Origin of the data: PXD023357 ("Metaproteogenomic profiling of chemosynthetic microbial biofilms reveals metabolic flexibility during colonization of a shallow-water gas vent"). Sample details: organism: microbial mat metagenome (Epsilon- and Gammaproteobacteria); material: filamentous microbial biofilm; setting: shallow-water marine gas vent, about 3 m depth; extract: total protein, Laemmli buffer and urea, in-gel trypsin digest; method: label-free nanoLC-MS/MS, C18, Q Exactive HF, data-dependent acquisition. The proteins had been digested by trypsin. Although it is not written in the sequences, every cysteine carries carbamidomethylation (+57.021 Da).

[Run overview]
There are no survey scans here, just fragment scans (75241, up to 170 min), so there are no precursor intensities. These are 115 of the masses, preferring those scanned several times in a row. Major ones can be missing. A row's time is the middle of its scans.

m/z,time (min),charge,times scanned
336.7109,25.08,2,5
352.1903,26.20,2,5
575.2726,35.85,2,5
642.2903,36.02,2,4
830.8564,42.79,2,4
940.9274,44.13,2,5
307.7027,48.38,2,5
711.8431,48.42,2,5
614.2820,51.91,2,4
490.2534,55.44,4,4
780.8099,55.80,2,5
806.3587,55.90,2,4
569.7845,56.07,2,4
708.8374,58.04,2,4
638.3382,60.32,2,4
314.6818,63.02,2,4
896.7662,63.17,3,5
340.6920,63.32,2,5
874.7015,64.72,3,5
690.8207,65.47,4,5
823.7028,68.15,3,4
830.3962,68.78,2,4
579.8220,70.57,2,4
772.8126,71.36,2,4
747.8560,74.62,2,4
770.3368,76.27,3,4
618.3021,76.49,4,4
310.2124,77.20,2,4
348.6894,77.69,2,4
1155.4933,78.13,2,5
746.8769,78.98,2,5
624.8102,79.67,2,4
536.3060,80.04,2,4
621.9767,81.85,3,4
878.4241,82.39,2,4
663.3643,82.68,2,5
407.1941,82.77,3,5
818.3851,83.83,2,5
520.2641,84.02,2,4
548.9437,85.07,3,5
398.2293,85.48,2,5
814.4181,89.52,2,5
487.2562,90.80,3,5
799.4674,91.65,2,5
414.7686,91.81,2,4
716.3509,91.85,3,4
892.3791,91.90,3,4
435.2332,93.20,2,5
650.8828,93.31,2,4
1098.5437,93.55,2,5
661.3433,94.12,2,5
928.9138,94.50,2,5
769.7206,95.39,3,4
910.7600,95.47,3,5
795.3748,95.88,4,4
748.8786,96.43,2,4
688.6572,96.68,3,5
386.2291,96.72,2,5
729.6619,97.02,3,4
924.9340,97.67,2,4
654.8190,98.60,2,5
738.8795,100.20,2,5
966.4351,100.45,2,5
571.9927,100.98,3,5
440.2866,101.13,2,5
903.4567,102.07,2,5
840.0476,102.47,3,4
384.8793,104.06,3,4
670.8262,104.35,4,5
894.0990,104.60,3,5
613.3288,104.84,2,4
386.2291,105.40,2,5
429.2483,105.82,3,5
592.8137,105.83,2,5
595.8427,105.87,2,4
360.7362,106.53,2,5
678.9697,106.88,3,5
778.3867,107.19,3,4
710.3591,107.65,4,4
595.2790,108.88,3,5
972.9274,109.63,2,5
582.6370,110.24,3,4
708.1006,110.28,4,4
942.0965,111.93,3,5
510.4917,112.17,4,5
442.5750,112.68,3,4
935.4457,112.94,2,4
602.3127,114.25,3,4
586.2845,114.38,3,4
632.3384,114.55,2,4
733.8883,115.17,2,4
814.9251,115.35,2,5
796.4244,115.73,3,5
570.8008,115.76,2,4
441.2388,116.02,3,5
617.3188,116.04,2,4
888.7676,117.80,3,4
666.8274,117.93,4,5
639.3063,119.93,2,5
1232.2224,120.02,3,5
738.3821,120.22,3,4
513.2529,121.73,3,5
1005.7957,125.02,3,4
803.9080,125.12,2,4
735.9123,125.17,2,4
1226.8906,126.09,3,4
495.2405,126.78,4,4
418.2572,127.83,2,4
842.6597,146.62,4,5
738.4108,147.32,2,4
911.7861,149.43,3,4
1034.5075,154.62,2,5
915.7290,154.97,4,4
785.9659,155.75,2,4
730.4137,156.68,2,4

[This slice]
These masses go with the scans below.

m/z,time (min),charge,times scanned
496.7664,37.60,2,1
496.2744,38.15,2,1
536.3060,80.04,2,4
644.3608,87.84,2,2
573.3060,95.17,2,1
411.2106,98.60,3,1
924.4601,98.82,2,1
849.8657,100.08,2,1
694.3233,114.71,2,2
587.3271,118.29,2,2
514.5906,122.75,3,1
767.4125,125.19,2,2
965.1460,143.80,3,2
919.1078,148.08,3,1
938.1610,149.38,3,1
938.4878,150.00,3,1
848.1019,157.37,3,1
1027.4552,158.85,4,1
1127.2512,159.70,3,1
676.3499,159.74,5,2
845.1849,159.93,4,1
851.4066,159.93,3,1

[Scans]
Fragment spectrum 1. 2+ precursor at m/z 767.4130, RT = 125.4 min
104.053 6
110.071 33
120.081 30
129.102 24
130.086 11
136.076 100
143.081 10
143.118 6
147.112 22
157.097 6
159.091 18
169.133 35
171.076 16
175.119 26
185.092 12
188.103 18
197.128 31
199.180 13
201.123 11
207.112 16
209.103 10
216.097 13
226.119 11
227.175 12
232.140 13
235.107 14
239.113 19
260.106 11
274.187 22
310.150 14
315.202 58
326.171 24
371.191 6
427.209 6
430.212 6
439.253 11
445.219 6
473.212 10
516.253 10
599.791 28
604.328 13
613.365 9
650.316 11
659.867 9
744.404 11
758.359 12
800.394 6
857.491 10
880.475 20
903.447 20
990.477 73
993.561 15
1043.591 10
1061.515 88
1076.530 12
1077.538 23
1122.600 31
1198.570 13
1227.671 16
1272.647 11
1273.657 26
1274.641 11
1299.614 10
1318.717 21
Assignment: AAYPSSVIMNAIPAK isolated at M+1
Conf.: 30%
Lower-ranked matches: AAYPSSVLMNAIPAK isolated at M+1 (confidence 30%); AAYPSSVLMNALPAK isolated at M+1 (confidence 30%)
I/L variants: identical fragment masses.
Fragment matches, taking the likeliest candidate:
104.053 immonium M
129.102 y1-H2O
130.086 y1-NH3
136.076 immonium Y
143.081 b2
147.112 y1
201.123 y2-NH3
315.202 y3
371.191 internal-PSSV
430.212 internal-IMNA
613.365 y6
744.404 y7
857.491 y8
1043.591 y10
1227.671 y12
Probably mixed in: NTPVEILYTQVEK, charge 2, m/z 767.41; its peaks: b2 216.097, y5 604.328, y7 880.475, y8 993.561, y9 1122.600, y11 1318.717

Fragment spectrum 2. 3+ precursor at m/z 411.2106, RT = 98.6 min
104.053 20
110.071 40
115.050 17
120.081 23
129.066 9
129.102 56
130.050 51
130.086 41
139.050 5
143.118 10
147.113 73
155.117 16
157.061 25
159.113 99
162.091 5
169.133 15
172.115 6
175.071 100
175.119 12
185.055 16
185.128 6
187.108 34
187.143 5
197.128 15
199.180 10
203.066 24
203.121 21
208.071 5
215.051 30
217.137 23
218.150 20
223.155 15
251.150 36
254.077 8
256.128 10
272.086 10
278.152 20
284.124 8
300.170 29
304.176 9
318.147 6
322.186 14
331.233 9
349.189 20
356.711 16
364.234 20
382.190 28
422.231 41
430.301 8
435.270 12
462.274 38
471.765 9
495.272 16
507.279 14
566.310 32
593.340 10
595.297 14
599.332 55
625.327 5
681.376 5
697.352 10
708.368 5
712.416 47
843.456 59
Assignment: DSSVMLHLAMK
Conf.: 99%
Lower-ranked matches: n/a
Fragment matches:
104.053 immonium M
110.071 immonium H
129.102 y1-H2O
130.086 y1-NH3
147.113 y1
159.113 internal-SV-CO
175.071 a2
185.055 b2-H2O
185.128 internal-LA
187.108 internal-SV
203.066 b2
223.155 internal-LH-CO
251.150 internal-LH
272.086 b3-H2O
278.152 y2
300.170 y5^2
318.147 internal-SVM
322.186 internal-HLA
349.189 y3
356.711 y6^2
364.234 internal-LHL
382.190 internal-MLH
422.231 y7^2
435.270 internal-LHLA
462.274 y4
471.765 y8^2
495.272 internal-MLHL
599.332 y5
712.416 y6
843.456 y7

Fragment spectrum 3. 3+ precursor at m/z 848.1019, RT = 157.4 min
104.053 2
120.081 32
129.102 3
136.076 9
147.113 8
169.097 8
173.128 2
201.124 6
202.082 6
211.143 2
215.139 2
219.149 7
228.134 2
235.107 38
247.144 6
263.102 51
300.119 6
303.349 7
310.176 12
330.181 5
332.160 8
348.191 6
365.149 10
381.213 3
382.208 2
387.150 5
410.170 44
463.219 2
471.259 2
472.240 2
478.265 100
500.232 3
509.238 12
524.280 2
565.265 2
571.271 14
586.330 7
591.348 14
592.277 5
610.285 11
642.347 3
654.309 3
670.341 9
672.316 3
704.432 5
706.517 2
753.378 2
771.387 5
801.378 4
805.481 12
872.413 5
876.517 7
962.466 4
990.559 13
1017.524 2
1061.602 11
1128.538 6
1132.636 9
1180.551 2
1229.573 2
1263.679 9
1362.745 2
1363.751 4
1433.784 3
Assignment: unidentified

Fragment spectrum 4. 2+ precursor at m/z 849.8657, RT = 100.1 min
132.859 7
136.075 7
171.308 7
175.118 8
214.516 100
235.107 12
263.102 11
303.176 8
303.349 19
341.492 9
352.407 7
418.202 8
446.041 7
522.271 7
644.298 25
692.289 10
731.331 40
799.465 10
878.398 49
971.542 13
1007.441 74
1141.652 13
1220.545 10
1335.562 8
Assignment: DFTDNVEFSPEDAGR
Conf.: 99%
Lower-ranked matches: n/a
Fragment matches:
175.118 y1
235.107 a2
263.102 b2
303.176 y3
418.202 y4
644.298 y6
692.289 b6
731.331 y7
878.398 y8
1007.441 y9
1220.545 y11

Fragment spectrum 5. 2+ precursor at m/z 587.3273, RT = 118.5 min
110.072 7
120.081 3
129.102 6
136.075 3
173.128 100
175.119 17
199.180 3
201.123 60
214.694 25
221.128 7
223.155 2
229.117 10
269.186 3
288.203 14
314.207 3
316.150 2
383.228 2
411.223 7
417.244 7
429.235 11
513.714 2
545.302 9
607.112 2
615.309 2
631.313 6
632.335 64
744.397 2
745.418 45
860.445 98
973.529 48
Assignment: SLVEISQEIR
Conf.: 99%
Lower-ranked matches: n/a
Fragment matches:
173.128 a2
175.119 y1
201.123 b2
229.117 internal-VE
288.203 y2
411.223 b4-H2O
417.244 y3
429.235 b4
545.302 y4
615.309 y5-NH3
632.335 y5
745.418 y6
973.529 y8

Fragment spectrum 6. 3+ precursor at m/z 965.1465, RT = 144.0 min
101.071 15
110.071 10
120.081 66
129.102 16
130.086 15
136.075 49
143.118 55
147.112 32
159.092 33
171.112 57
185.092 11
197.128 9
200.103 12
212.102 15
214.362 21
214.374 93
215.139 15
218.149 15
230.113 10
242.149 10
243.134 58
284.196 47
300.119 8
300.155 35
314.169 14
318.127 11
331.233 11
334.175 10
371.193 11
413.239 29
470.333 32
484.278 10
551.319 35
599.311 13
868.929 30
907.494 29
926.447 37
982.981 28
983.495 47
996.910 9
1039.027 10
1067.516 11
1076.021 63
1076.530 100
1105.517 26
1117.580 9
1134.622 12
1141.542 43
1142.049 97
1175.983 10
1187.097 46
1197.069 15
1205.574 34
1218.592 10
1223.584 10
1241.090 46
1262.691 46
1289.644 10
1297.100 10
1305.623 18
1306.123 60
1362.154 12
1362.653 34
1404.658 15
Assignment: AVIEAQMWLDASWENREEAIGYLAK
Conf.: 90%
Lower-ranked matches: n/a
Fragment matches:
101.071 immonium Q
129.102 y1-H2O
130.086 y1-NH3
136.075 immonium Y
143.118 a2
147.112 y1
159.092 immonium W
171.112 b2
200.103 internal-AQ
215.139 internal-IE-CO
218.149 y2
242.149 internal-AIG
243.134 internal-IE
284.196 b3
300.155 internal-LDA
314.169 internal-IEA
318.127 internal-MW
331.233 y3
334.175 internal-IGY
371.193 internal-EAIG
413.239 b4
484.278 b5
551.319 y5
868.929 y15^2
926.447 y16^2
982.981 y17^2
1067.516 y18-NH3^2
1076.021 y18^2
1076.530 y18^2 iso1
1141.542 y19^2
1142.049 y19^2 iso1
1197.069 y20-NH3^2
1205.574 y20^2
1241.090 y21^2
1297.100 y22-NH3^2
1305.623 y22^2
1362.154 y23^2
1362.653 y23^2 iso1

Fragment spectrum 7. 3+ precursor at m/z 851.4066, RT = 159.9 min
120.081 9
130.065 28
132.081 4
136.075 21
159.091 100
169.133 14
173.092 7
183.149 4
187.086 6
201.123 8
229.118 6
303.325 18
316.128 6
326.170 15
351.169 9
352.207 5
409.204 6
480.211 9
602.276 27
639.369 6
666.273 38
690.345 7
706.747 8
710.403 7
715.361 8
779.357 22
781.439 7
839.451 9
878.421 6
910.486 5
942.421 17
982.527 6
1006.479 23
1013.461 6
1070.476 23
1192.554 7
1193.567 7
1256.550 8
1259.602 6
Assignment: EAPVETVLAAWEWGAYLGEEGM(ox)K
Conf.: 90%
Lower-ranked matches: n/a
Fragment matches:
136.075 immonium Y
159.091 immonium W
173.092 a2
201.123 internal-TV
229.118 internal-VE
316.128 internal-WE
326.170 internal-PVE
351.169 y3
480.211 y4
602.276 y6-CH4SO
639.369 internal-PVETVL
666.273 y6
715.361 y7-CH4SO
779.357 y7
839.451 b8
878.421 y8-CH4SO
910.486 b9
942.421 y8
1006.479 y10-CH4SO
1013.461 y9
1070.476 y10
1192.554 y11-CH4SO
1193.567 y11-CH4SO iso1
1256.550 y11

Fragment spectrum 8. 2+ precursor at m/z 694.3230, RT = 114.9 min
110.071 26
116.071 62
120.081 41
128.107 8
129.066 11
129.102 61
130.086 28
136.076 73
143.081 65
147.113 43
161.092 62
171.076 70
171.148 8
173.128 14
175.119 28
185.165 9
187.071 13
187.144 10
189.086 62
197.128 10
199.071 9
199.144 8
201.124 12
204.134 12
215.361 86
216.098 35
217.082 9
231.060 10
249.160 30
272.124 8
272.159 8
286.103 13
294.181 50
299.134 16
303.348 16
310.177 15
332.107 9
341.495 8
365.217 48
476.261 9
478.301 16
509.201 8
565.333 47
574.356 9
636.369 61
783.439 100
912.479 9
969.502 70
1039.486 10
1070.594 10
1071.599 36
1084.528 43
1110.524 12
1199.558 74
Assignment: STDDGEFASLAFK
Conf.: 99%
Lower-ranked matches: n/a
Fragment matches:
120.081 immonium F
129.102 y1-H2O
130.086 y1-NH3
147.113 y1
161.092 a2
171.076 b2-H2O
173.128 internal-SL-CO
187.071 internal-GE
189.086 b2
199.071 internal-TD-H2O
201.124 internal-SL
217.082 internal-TD
231.060 internal-DD
272.159 internal-ASL
286.103 b3-H2O
294.181 y2
310.177 y6-NH3^2
332.107 internal-TDD
365.217 y3
478.301 y4
565.333 y5
636.369 y6
783.439 y7
912.479 y8
969.502 y9
1084.528 y10
1199.558 y11

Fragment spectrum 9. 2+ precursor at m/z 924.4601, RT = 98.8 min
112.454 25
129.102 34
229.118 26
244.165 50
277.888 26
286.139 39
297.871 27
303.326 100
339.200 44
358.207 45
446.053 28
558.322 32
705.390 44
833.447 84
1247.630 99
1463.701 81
Assignment: EVGVDTGGSNVQFSINPK
Conf.: 99%
Lower-ranked matches: n/a
Fragment matches:
129.102 y1-H2O
229.118 b2
244.165 y2
286.139 b3
358.207 y3
558.322 y5
705.390 y6
833.447 y7
1247.630 y12
1463.701 y14

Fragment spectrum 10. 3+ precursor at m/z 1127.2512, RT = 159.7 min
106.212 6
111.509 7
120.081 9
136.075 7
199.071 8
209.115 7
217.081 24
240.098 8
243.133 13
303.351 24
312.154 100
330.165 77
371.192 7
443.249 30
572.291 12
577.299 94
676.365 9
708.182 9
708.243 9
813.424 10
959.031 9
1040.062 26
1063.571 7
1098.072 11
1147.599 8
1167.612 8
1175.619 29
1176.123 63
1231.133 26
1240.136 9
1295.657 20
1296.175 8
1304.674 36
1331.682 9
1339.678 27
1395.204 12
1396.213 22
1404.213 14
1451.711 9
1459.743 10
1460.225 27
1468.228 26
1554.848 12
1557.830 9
Assignment: DTLIEQAEQGVDYFTIHAGLLLHHVPMTTK isolated at M+2
Conf.: 90%
Lower-ranked matches: n/a
Fragment matches:
120.081 immonium F
136.075 immonium Y
199.071 b2-H2O
217.081 b2
243.133 internal-IE
312.154 b3-H2O
330.165 b3
371.192 internal-IEQ
443.249 b4
572.291 b5
577.299 y5
676.365 y6
813.424 y7
1040.062 y18^2
1063.571 y9
1175.619 y21^2
1176.123 y21^2 iso1
1231.133 y22-NH3^2
1295.657 y23-NH3^2
1339.678 y24^2
1395.204 y25-NH3^2
1468.228 y26^2
1554.848 y14

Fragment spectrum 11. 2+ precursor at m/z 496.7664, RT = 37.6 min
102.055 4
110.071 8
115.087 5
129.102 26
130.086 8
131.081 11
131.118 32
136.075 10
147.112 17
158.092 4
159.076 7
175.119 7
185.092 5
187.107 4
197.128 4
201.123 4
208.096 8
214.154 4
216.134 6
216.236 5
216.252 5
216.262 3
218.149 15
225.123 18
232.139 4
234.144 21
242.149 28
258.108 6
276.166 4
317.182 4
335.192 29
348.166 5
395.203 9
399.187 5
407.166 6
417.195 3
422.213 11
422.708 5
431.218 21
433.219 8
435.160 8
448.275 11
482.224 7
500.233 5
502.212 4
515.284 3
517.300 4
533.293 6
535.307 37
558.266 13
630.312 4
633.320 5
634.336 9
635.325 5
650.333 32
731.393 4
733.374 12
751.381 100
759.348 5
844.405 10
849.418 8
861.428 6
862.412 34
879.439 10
Assignment: IQTN(deam)SLTSK
Conf.: 99%
Lower-ranked matches: n/a
Fragment matches:
129.102 y1-H2O
130.086 y1-NH3
147.112 y1
201.123 internal-SL
214.154 a2
216.134 y2-H2O
225.123 b2-NH3
234.144 y2
242.149 b2
317.182 y3-H2O
335.192 y3
417.195 internal-TN(deam)SL
431.218 y8-H2O^2
448.275 y4
517.300 y5-H2O
535.307 y5
650.333 y6
733.374 y7-H2O
751.381 y7
861.428 y8-H2O
862.412 y8-NH3
879.439 y8

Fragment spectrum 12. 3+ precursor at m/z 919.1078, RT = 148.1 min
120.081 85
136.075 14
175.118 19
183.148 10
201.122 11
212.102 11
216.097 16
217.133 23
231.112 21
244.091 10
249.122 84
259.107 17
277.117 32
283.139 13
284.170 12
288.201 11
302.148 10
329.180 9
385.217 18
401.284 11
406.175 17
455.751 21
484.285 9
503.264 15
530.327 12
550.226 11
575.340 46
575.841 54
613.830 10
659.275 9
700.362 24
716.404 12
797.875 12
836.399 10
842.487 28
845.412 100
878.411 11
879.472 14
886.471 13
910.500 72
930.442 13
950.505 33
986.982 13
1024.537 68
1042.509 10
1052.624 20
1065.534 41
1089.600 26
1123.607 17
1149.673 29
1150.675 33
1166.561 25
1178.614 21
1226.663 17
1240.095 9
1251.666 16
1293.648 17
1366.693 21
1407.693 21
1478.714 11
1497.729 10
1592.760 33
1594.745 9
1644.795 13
Assignment: EFFGSSQLSQFMDQVNPLSEVTHK
Conf.: 99%
Lower-ranked matches: n/a
Fragment matches:
120.081 immonium F
201.122 internal-LS
212.102 internal-NP
216.097 internal-SQ
244.091 internal-DQ
249.122 a2
259.107 b2-H2O
277.117 b2
284.170 y2
329.180 internal-SQL
385.217 y3
406.175 b3-H2O
455.751 y8^2
484.285 y4
550.226 b5-H2O
700.362 y6
910.500 y8
930.442 y16^2
986.982 y17^2
1024.537 y9
1042.509 y18-NH3^2
1123.607 y10
1166.561 y21^2
1240.095 y22^2
1251.666 y11
1366.693 y12
1497.729 y13
1644.795 y14

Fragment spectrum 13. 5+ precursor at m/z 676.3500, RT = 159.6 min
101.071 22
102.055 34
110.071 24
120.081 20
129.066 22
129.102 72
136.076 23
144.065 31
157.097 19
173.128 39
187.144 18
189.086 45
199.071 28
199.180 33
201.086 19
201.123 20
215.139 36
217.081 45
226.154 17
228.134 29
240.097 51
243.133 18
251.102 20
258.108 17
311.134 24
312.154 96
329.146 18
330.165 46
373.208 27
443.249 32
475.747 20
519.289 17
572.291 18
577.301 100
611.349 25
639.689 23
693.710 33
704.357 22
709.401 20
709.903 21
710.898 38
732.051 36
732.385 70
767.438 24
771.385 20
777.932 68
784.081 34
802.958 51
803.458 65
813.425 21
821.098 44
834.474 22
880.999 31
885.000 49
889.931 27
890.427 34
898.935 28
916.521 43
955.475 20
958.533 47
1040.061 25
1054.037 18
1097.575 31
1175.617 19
Assignment: DTLIEQAEQGVDYFTIHAGLLLHHVPMTTK
Conf.: 99%
Lower-ranked matches: n/a
Fragment matches:
101.071 immonium Q
102.055 immonium E
110.071 immonium H
120.081 immonium F
129.066 internal-AG
129.102 y1-H2O
136.076 immonium Y
157.097 internal-GV
187.144 internal-TL-CO
189.086 a2
199.071 b2-H2O
201.086 internal-AE
215.139 internal-TL
217.081 b2
240.097 internal-EQ-H2O
243.133 internal-IE
258.108 internal-EQ
311.134 internal-EQA-H2O
312.154 b3-H2O
329.146 internal-EQA
330.165 b3
443.249 b4
475.747 y8^2
572.291 b5
577.301 y5
693.710 y18^3
709.401 y13^2
709.903 y13^2 iso1
732.051 y19^3
732.385 y19^3 iso1
771.385 b7
777.932 y14^2
784.081 y21^3
813.425 y7
834.474 y15^2
885.000 y16^2
958.533 y17^2
1040.061 y18^2
1097.575 y19^2
1175.617 y21^2

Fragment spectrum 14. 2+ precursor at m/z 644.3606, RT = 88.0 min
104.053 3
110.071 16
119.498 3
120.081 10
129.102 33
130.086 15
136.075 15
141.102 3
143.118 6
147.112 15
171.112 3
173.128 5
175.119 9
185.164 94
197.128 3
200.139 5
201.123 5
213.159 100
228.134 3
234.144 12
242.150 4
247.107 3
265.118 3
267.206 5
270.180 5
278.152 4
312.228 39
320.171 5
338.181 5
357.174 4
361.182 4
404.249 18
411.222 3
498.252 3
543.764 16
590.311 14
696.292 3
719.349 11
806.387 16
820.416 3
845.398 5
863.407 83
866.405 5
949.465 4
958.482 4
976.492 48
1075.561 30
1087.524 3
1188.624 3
Assignment: VLVLGSEGEGLSK
Conf.: 50%
Lower-ranked matches: VLVLGSEGEGISK (confidence 50%)
I/L variants: identical fragment masses.
Fragment matches, taking the likeliest candidate:
129.102 y1-H2O
130.086 y1-NH3
143.118 internal-LG-CO
147.112 y1
171.112 internal-LG
173.128 internal-LS-CO
185.164 a2
201.123 internal-LS
213.159 b2
234.144 y2
270.180 internal-VLG
312.228 b3
357.174 internal-GEGL
404.249 y4
590.311 y6
719.349 y7
806.387 y8
845.398 y9-H2O
863.407 y9
958.482 y10-H2O
976.492 y10
1075.561 y11

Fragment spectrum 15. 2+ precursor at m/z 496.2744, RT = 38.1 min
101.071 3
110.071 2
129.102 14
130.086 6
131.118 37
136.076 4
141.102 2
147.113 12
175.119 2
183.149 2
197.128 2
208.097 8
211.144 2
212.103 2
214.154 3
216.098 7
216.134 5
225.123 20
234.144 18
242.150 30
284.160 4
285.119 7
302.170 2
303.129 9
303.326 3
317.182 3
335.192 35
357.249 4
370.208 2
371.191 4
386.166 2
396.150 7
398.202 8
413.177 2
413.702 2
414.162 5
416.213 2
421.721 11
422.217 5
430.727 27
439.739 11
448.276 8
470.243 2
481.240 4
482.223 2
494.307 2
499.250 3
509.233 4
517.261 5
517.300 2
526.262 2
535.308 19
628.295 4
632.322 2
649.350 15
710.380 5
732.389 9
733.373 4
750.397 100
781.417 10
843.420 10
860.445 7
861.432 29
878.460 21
Compared with scan 11, this peptide measures about 0.98 Da lighter. Recurring here: scan 11's b2, y1, y2, y3, y4 and y5. Shifted by that mass: scan 11's y6 to 649.350, y7 to 750.397, y8 to 878.460.
Assignment: IQTNSLTSK
Conf.: 99%
Lower-ranked matches: n/a
Fragment matches:
101.071 immonium Q
129.102 y1-H2O
130.086 y1-NH3
147.113 y1
214.154 a2
216.098 internal-TN
216.134 y2-H2O
225.123 b2-NH3
234.144 y2
242.150 b2
284.160 internal-SLT-H2O
285.119 internal-TNS-H2O
302.170 internal-SLT
303.129 internal-TNS
317.182 y3-H2O
335.192 y3
416.213 internal-TNSL
430.727 y8-H2O^2
448.276 y4
517.300 y5-H2O
526.262 b5-H2O
535.308 y5
632.322 y6-NH3
649.350 y6
732.389 y7-H2O
733.373 y7-NH3
750.397 y7
860.445 y8-H2O
861.432 y8-NH3
878.460 y8

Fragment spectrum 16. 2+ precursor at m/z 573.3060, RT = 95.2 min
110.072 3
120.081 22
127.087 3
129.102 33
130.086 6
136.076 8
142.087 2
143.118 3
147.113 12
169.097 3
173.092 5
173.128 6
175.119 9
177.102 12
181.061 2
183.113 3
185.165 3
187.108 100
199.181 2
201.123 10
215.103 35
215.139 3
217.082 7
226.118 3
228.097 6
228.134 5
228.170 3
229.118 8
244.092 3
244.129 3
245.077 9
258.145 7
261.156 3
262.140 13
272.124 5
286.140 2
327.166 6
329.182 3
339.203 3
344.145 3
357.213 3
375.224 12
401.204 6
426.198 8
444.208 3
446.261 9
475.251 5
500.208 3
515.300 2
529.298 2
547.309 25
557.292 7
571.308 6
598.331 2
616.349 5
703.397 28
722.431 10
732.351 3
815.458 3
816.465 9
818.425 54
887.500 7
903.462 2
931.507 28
Assignment: DVIDGVTALDK
Conf.: 99%
Lower-ranked matches: n/a
Fragment matches:
129.102 y1-H2O
130.086 y1-NH3
147.113 y1
173.092 internal-TA
173.128 internal-VT-CO
183.113 internal-VT-H2O
187.108 a2
201.123 internal-VT
215.103 b2
229.118 internal-ID
244.129 y2-H2O
258.145 internal-GVT
262.140 y2
272.124 internal-DGV
286.140 internal-IDG
329.182 internal-GVTA
357.213 y3-H2O
375.224 y3
401.204 y8-NH3^2
446.261 y4
529.298 y5-H2O
547.309 y5
703.397 y7
818.425 y8
931.507 y9

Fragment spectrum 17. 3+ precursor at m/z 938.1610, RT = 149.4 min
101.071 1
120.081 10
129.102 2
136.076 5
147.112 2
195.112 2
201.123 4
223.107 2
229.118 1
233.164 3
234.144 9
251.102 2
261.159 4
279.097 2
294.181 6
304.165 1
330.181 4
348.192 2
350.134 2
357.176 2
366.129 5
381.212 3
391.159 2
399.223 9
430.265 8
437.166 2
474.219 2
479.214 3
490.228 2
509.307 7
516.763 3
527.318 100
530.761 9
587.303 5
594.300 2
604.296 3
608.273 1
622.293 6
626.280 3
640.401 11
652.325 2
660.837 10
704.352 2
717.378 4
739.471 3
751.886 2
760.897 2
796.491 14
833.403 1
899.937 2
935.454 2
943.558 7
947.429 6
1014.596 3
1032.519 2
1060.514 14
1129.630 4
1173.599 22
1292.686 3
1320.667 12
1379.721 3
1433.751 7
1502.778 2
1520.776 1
Assignment: DLQAGHPNNIIFLSYDAFGVIPPVSK
Conf.: 99%
Lower-ranked matches: n/a
Fragment matches:
101.071 immonium Q
120.081 immonium F
129.102 y1-H2O
136.076 immonium Y
147.112 y1
195.112 internal-PP
201.123 a2
223.107 internal-SY-CO
229.118 b2
233.164 internal-IF-CO
234.144 y2
251.102 internal-SY
261.159 internal-IF
279.097 internal-YD
294.181 internal-PPV
304.165 internal-FGV
330.181 internal-FLS-H2O
348.192 internal-FLS
350.134 internal-YDA
357.176 b3
366.129 internal-SYD
381.212 internal-PPVS
391.159 internal-DAFG
430.265 y4
437.166 internal-SYDA
474.219 b9^2
479.214 internal-LSYD
509.307 y5-H2O
527.318 y5
530.761 b10^2
587.303 b11^2
594.300 a6
622.293 b6
640.401 y6
652.325 b12-NH3^2
660.837 b12^2
717.378 b13^2
739.471 y7
751.886 b14-H2O^2
760.897 b14^2
796.491 y8
899.937 b16^2
935.454 b17^2
943.558 y9
947.429 b9
1014.596 y10
1032.519 a10
1060.514 b10
1129.630 y11
1173.599 b11
1292.686 y12
1320.667 b12
1379.721 y13
1433.751 b13
1502.778 b14-H2O
1520.776 b14

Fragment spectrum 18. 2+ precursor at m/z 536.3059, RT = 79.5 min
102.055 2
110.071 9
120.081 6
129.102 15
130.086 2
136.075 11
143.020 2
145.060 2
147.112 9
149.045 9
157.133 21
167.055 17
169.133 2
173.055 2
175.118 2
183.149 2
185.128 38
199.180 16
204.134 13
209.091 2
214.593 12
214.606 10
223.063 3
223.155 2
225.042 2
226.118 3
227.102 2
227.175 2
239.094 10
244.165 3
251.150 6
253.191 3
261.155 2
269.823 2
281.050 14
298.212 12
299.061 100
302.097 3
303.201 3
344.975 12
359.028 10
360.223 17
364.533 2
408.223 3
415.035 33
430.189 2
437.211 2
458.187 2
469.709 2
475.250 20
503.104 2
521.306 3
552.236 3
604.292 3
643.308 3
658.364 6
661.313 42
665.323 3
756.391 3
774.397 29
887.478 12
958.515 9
Assignment: IAIIGEN(deam)GVGK
Conf.: 99%
Lower-ranked matches: n/a
Fragment matches:
102.055 immonium E
129.102 y1-H2O
130.086 y1-NH3
147.112 y1
157.133 a2
185.128 b2
204.134 y2
298.212 b3
302.097 internal-GEN(deam)
303.201 y3
360.223 y4
475.250 y5
604.292 y6
643.308 y7-H2O
661.313 y7
756.391 y8-H2O
774.397 y8
887.478 y9
958.515 y10

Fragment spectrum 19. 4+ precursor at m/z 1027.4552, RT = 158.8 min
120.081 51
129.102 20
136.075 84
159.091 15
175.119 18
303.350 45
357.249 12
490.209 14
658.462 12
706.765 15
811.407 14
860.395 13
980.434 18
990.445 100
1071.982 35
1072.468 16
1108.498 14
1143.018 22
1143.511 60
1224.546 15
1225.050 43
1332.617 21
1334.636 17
Assignment: GVDSSNPM(ox)FNVFANYYAAYPYYSHGMWFITQMYR
Conf.: 60%
Lower-ranked matches: something else (confidence 40%)
Fragment matches:
120.081 immonium F
129.102 a2
136.075 immonium Y
159.091 immonium W
175.119 y1
811.407 y6
860.395 y13^2
990.445 y15^2
1071.982 y16^2
1143.018 y18^2
1224.546 y19^2
1225.050 y19^2 iso1
1332.617 y10

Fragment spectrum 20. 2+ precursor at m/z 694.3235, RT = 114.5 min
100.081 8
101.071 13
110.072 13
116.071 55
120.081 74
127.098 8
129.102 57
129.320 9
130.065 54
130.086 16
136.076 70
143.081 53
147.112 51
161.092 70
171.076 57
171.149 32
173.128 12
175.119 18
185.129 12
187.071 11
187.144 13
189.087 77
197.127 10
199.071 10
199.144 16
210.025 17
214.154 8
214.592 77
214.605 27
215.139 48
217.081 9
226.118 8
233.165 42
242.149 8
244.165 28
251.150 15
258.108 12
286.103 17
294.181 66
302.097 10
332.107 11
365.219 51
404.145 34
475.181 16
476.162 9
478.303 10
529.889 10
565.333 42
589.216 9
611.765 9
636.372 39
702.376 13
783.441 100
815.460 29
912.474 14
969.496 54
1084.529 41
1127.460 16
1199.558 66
The same precursor as scan 8 and at about the same time. The peaks in common include scan 8's y4, y5, y6, y7, y8, y9, y10 and y11.
Assignment: STDDGEFASLAFK
Conf.: 99%
Lower-ranked matches: n/a
Fragment matches:
120.081 immonium F
129.102 y1-H2O
130.086 y1-NH3
147.112 y1
161.092 a2
171.076 b2-H2O
185.129 internal-LA
187.071 internal-GE
189.087 b2
199.071 internal-TD-H2O
217.081 internal-TD
286.103 b3-H2O
294.181 y2
302.097 internal-DGE
332.107 internal-TDD
365.219 y3
476.162 b5
478.303 y4
565.333 y5
636.372 y6
783.441 y7
912.474 y8
969.496 y9
1084.529 y10
1199.558 y11

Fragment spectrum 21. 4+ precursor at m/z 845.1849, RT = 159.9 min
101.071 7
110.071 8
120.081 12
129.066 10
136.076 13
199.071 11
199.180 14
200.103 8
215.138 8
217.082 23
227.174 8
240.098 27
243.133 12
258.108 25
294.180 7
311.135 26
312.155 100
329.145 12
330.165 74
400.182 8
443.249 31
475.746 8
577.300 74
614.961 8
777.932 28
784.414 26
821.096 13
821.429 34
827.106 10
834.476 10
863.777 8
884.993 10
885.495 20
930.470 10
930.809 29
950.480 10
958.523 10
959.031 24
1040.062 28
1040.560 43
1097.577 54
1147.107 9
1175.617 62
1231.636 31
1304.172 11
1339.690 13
The same neutral mass as scan 13, at another charge and at about the same time. Shared peaks include that scan's y8^2, y14^2, y15^2, y16^2, y17^2, y18^2, y19^2 and y21^2.
Assignment: DTLIEQAEQGVDYFTIHAGLLLHHVPMTTK
Conf.: 99%
Lower-ranked matches: n/a
Fragment matches:
101.071 immonium Q
110.071 immonium H
120.081 immonium F
129.066 internal-AG
136.076 immonium Y
199.071 b2-H2O
199.180 internal-LI-CO
200.103 internal-QA
215.138 internal-TL
217.082 b2
227.174 internal-LI
240.098 internal-EQ-H2O
243.133 internal-IE
258.108 internal-EQ
311.135 internal-EQA-H2O
312.155 b3-H2O
329.145 internal-EQA
330.165 b3
400.182 internal-QGVD
443.249 b4
475.746 y8^2
577.300 y5
777.932 y14^2
834.476 y15^2
884.993 y16^2
885.495 y16^2 iso1
950.480 y8
958.523 y17^2
1040.062 y18^2
1040.560 y18^2 iso1
1097.577 y19^2
1147.107 y20^2
1175.617 y21^2
1304.172 y23^2
1339.690 y24^2

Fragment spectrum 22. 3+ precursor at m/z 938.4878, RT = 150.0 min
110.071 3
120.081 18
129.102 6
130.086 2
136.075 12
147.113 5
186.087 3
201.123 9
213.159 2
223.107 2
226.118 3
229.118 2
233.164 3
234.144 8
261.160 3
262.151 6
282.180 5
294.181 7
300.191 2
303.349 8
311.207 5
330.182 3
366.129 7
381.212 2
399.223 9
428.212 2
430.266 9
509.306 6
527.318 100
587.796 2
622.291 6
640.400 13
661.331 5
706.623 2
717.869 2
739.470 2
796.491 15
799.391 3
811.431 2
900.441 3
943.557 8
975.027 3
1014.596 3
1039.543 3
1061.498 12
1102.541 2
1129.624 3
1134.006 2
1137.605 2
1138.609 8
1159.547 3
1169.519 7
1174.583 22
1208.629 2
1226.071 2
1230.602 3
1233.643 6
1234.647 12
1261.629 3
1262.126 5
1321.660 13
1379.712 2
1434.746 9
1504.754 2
Relative to scan 17, this peptide measures about 0.98 Da heavier. Recurring here: that scan's y5, y6, y7, y8, y9, y10, y11 and y13. Moved by the same mass, divided by the ion's charge: that scan's b10 to 1061.498, b11 to 1174.583, b11^2 to 587.796, b12 to 1321.660, b12^2 to 661.331.
Assignment: DLQAGHPNN(deam)IIFLSYDAFGVIPPVSK
Conf.: 55%
Lower-ranked matches: DLQAGHPN(deam)NIIFLSYDAFGVIPPVSK (confidence 45%)
The peaks do not settle the modification site.
Fragment matches, taking the likeliest candidate:
110.071 immonium H
120.081 immonium F
129.102 y1-H2O
130.086 y1-NH3
136.075 immonium Y
147.113 y1
201.123 a2
213.159 internal-VI
229.118 b2
233.164 internal-IF-CO
234.144 y2
261.160 internal-IF
294.181 internal-PPV
366.129 internal-SYD
381.212 internal-PPVS
428.212 b4
430.266 y4
509.306 y5-H2O
527.318 y5
587.796 b11^2
622.291 b6
640.400 y6
661.331 b12^2
717.869 b13^2
739.470 y7
796.491 y8
811.431 y15-H2O^2
900.441 b16^2
943.557 y9
1014.596 y10
1039.543 y19-NH3^2
1061.498 b10
1129.624 y11
1174.583 b11
1321.660 b12
1379.712 y13
1434.746 b13
1504.754 b14-NH3

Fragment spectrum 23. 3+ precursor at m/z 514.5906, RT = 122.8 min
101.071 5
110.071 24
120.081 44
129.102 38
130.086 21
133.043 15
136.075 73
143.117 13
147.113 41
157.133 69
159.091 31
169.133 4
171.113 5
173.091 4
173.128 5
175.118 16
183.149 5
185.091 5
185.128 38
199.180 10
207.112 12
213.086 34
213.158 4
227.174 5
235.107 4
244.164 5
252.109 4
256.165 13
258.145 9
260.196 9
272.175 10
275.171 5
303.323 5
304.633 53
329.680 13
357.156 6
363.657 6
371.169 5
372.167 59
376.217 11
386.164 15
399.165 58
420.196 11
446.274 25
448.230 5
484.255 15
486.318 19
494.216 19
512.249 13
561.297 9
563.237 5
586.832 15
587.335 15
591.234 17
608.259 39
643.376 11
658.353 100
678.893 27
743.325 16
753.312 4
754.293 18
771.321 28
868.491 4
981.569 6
Assignment: CPVHNYIPN(deam)WLK
Conf.: 99%
Lower-ranked matches: n/a
Fragment matches:
110.071 immonium H
129.102 y1-H2O
130.086 y1-NH3
133.043 a1
136.075 immonium Y
147.113 y1
159.091 immonium W
185.091 internal-PN(deam)-CO
213.086 internal-PN(deam)
252.109 internal-HN
260.196 y2
304.633 b5^2
329.680 y5^2
357.156 b3
386.164 b6^2
399.165 internal-PN(deam)W
446.274 y3
448.230 internal-PVHN
494.216 b4
512.249 internal-IPN(deam)W
561.297 y4
591.234 b5-NH3
608.259 b5
658.353 y5
743.325 a6
753.312 b6-H2O
754.293 b6-NH3
771.321 b6

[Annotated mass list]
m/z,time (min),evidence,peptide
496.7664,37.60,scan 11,IQTN(deam)SLTSK
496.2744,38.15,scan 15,IQTNSLTSK
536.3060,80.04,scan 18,IAIIGEN(deam)GVGK
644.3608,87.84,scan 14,VLVLGSEGEGLSK (I or L uncertain)
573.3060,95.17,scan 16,DVIDGVTALDK
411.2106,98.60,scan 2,DSSVMLHLAMK
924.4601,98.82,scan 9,EVGVDTGGSNVQFSINPK
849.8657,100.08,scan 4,DFTDNVEFSPEDAGR
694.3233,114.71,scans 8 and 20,STDDGEFASLAFK
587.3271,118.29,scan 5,SLVEISQEIR
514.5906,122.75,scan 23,CPVHNYIPN(deam)WLK
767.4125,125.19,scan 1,AAYPSSVIMNAIPAK isolated at M+1 (I or L uncertain)
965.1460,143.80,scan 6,AVIEAQMWLDASWENREEAIGYLAK
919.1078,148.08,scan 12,EFFGSSQLSQFMDQVNPLSEVTHK
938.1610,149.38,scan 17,DLQAGHPNNIIFLSYDAFGVIPPVSK
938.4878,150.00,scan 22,DLQAGHPNN(deam)IIFLSYDAFGVIPPVSK (site uncertain)
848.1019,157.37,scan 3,unknown
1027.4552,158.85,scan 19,GVDSSNPM(ox)FNVFANYYAAYPYYSHGMWFITQMYR (uncertain)
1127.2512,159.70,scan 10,DTLIEQAEQGVDYFTIHAGLLLHHVPMTTK isolated at M+2
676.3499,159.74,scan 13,DTLIEQAEQGVDYFTIHAGLLLHHVPMTTK
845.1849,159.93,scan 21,DTLIEQAEQGVDYFTIHAGLLLHHVPMTTK
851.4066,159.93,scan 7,EAPVETVLAAWEWGAYLGEEGM(ox)K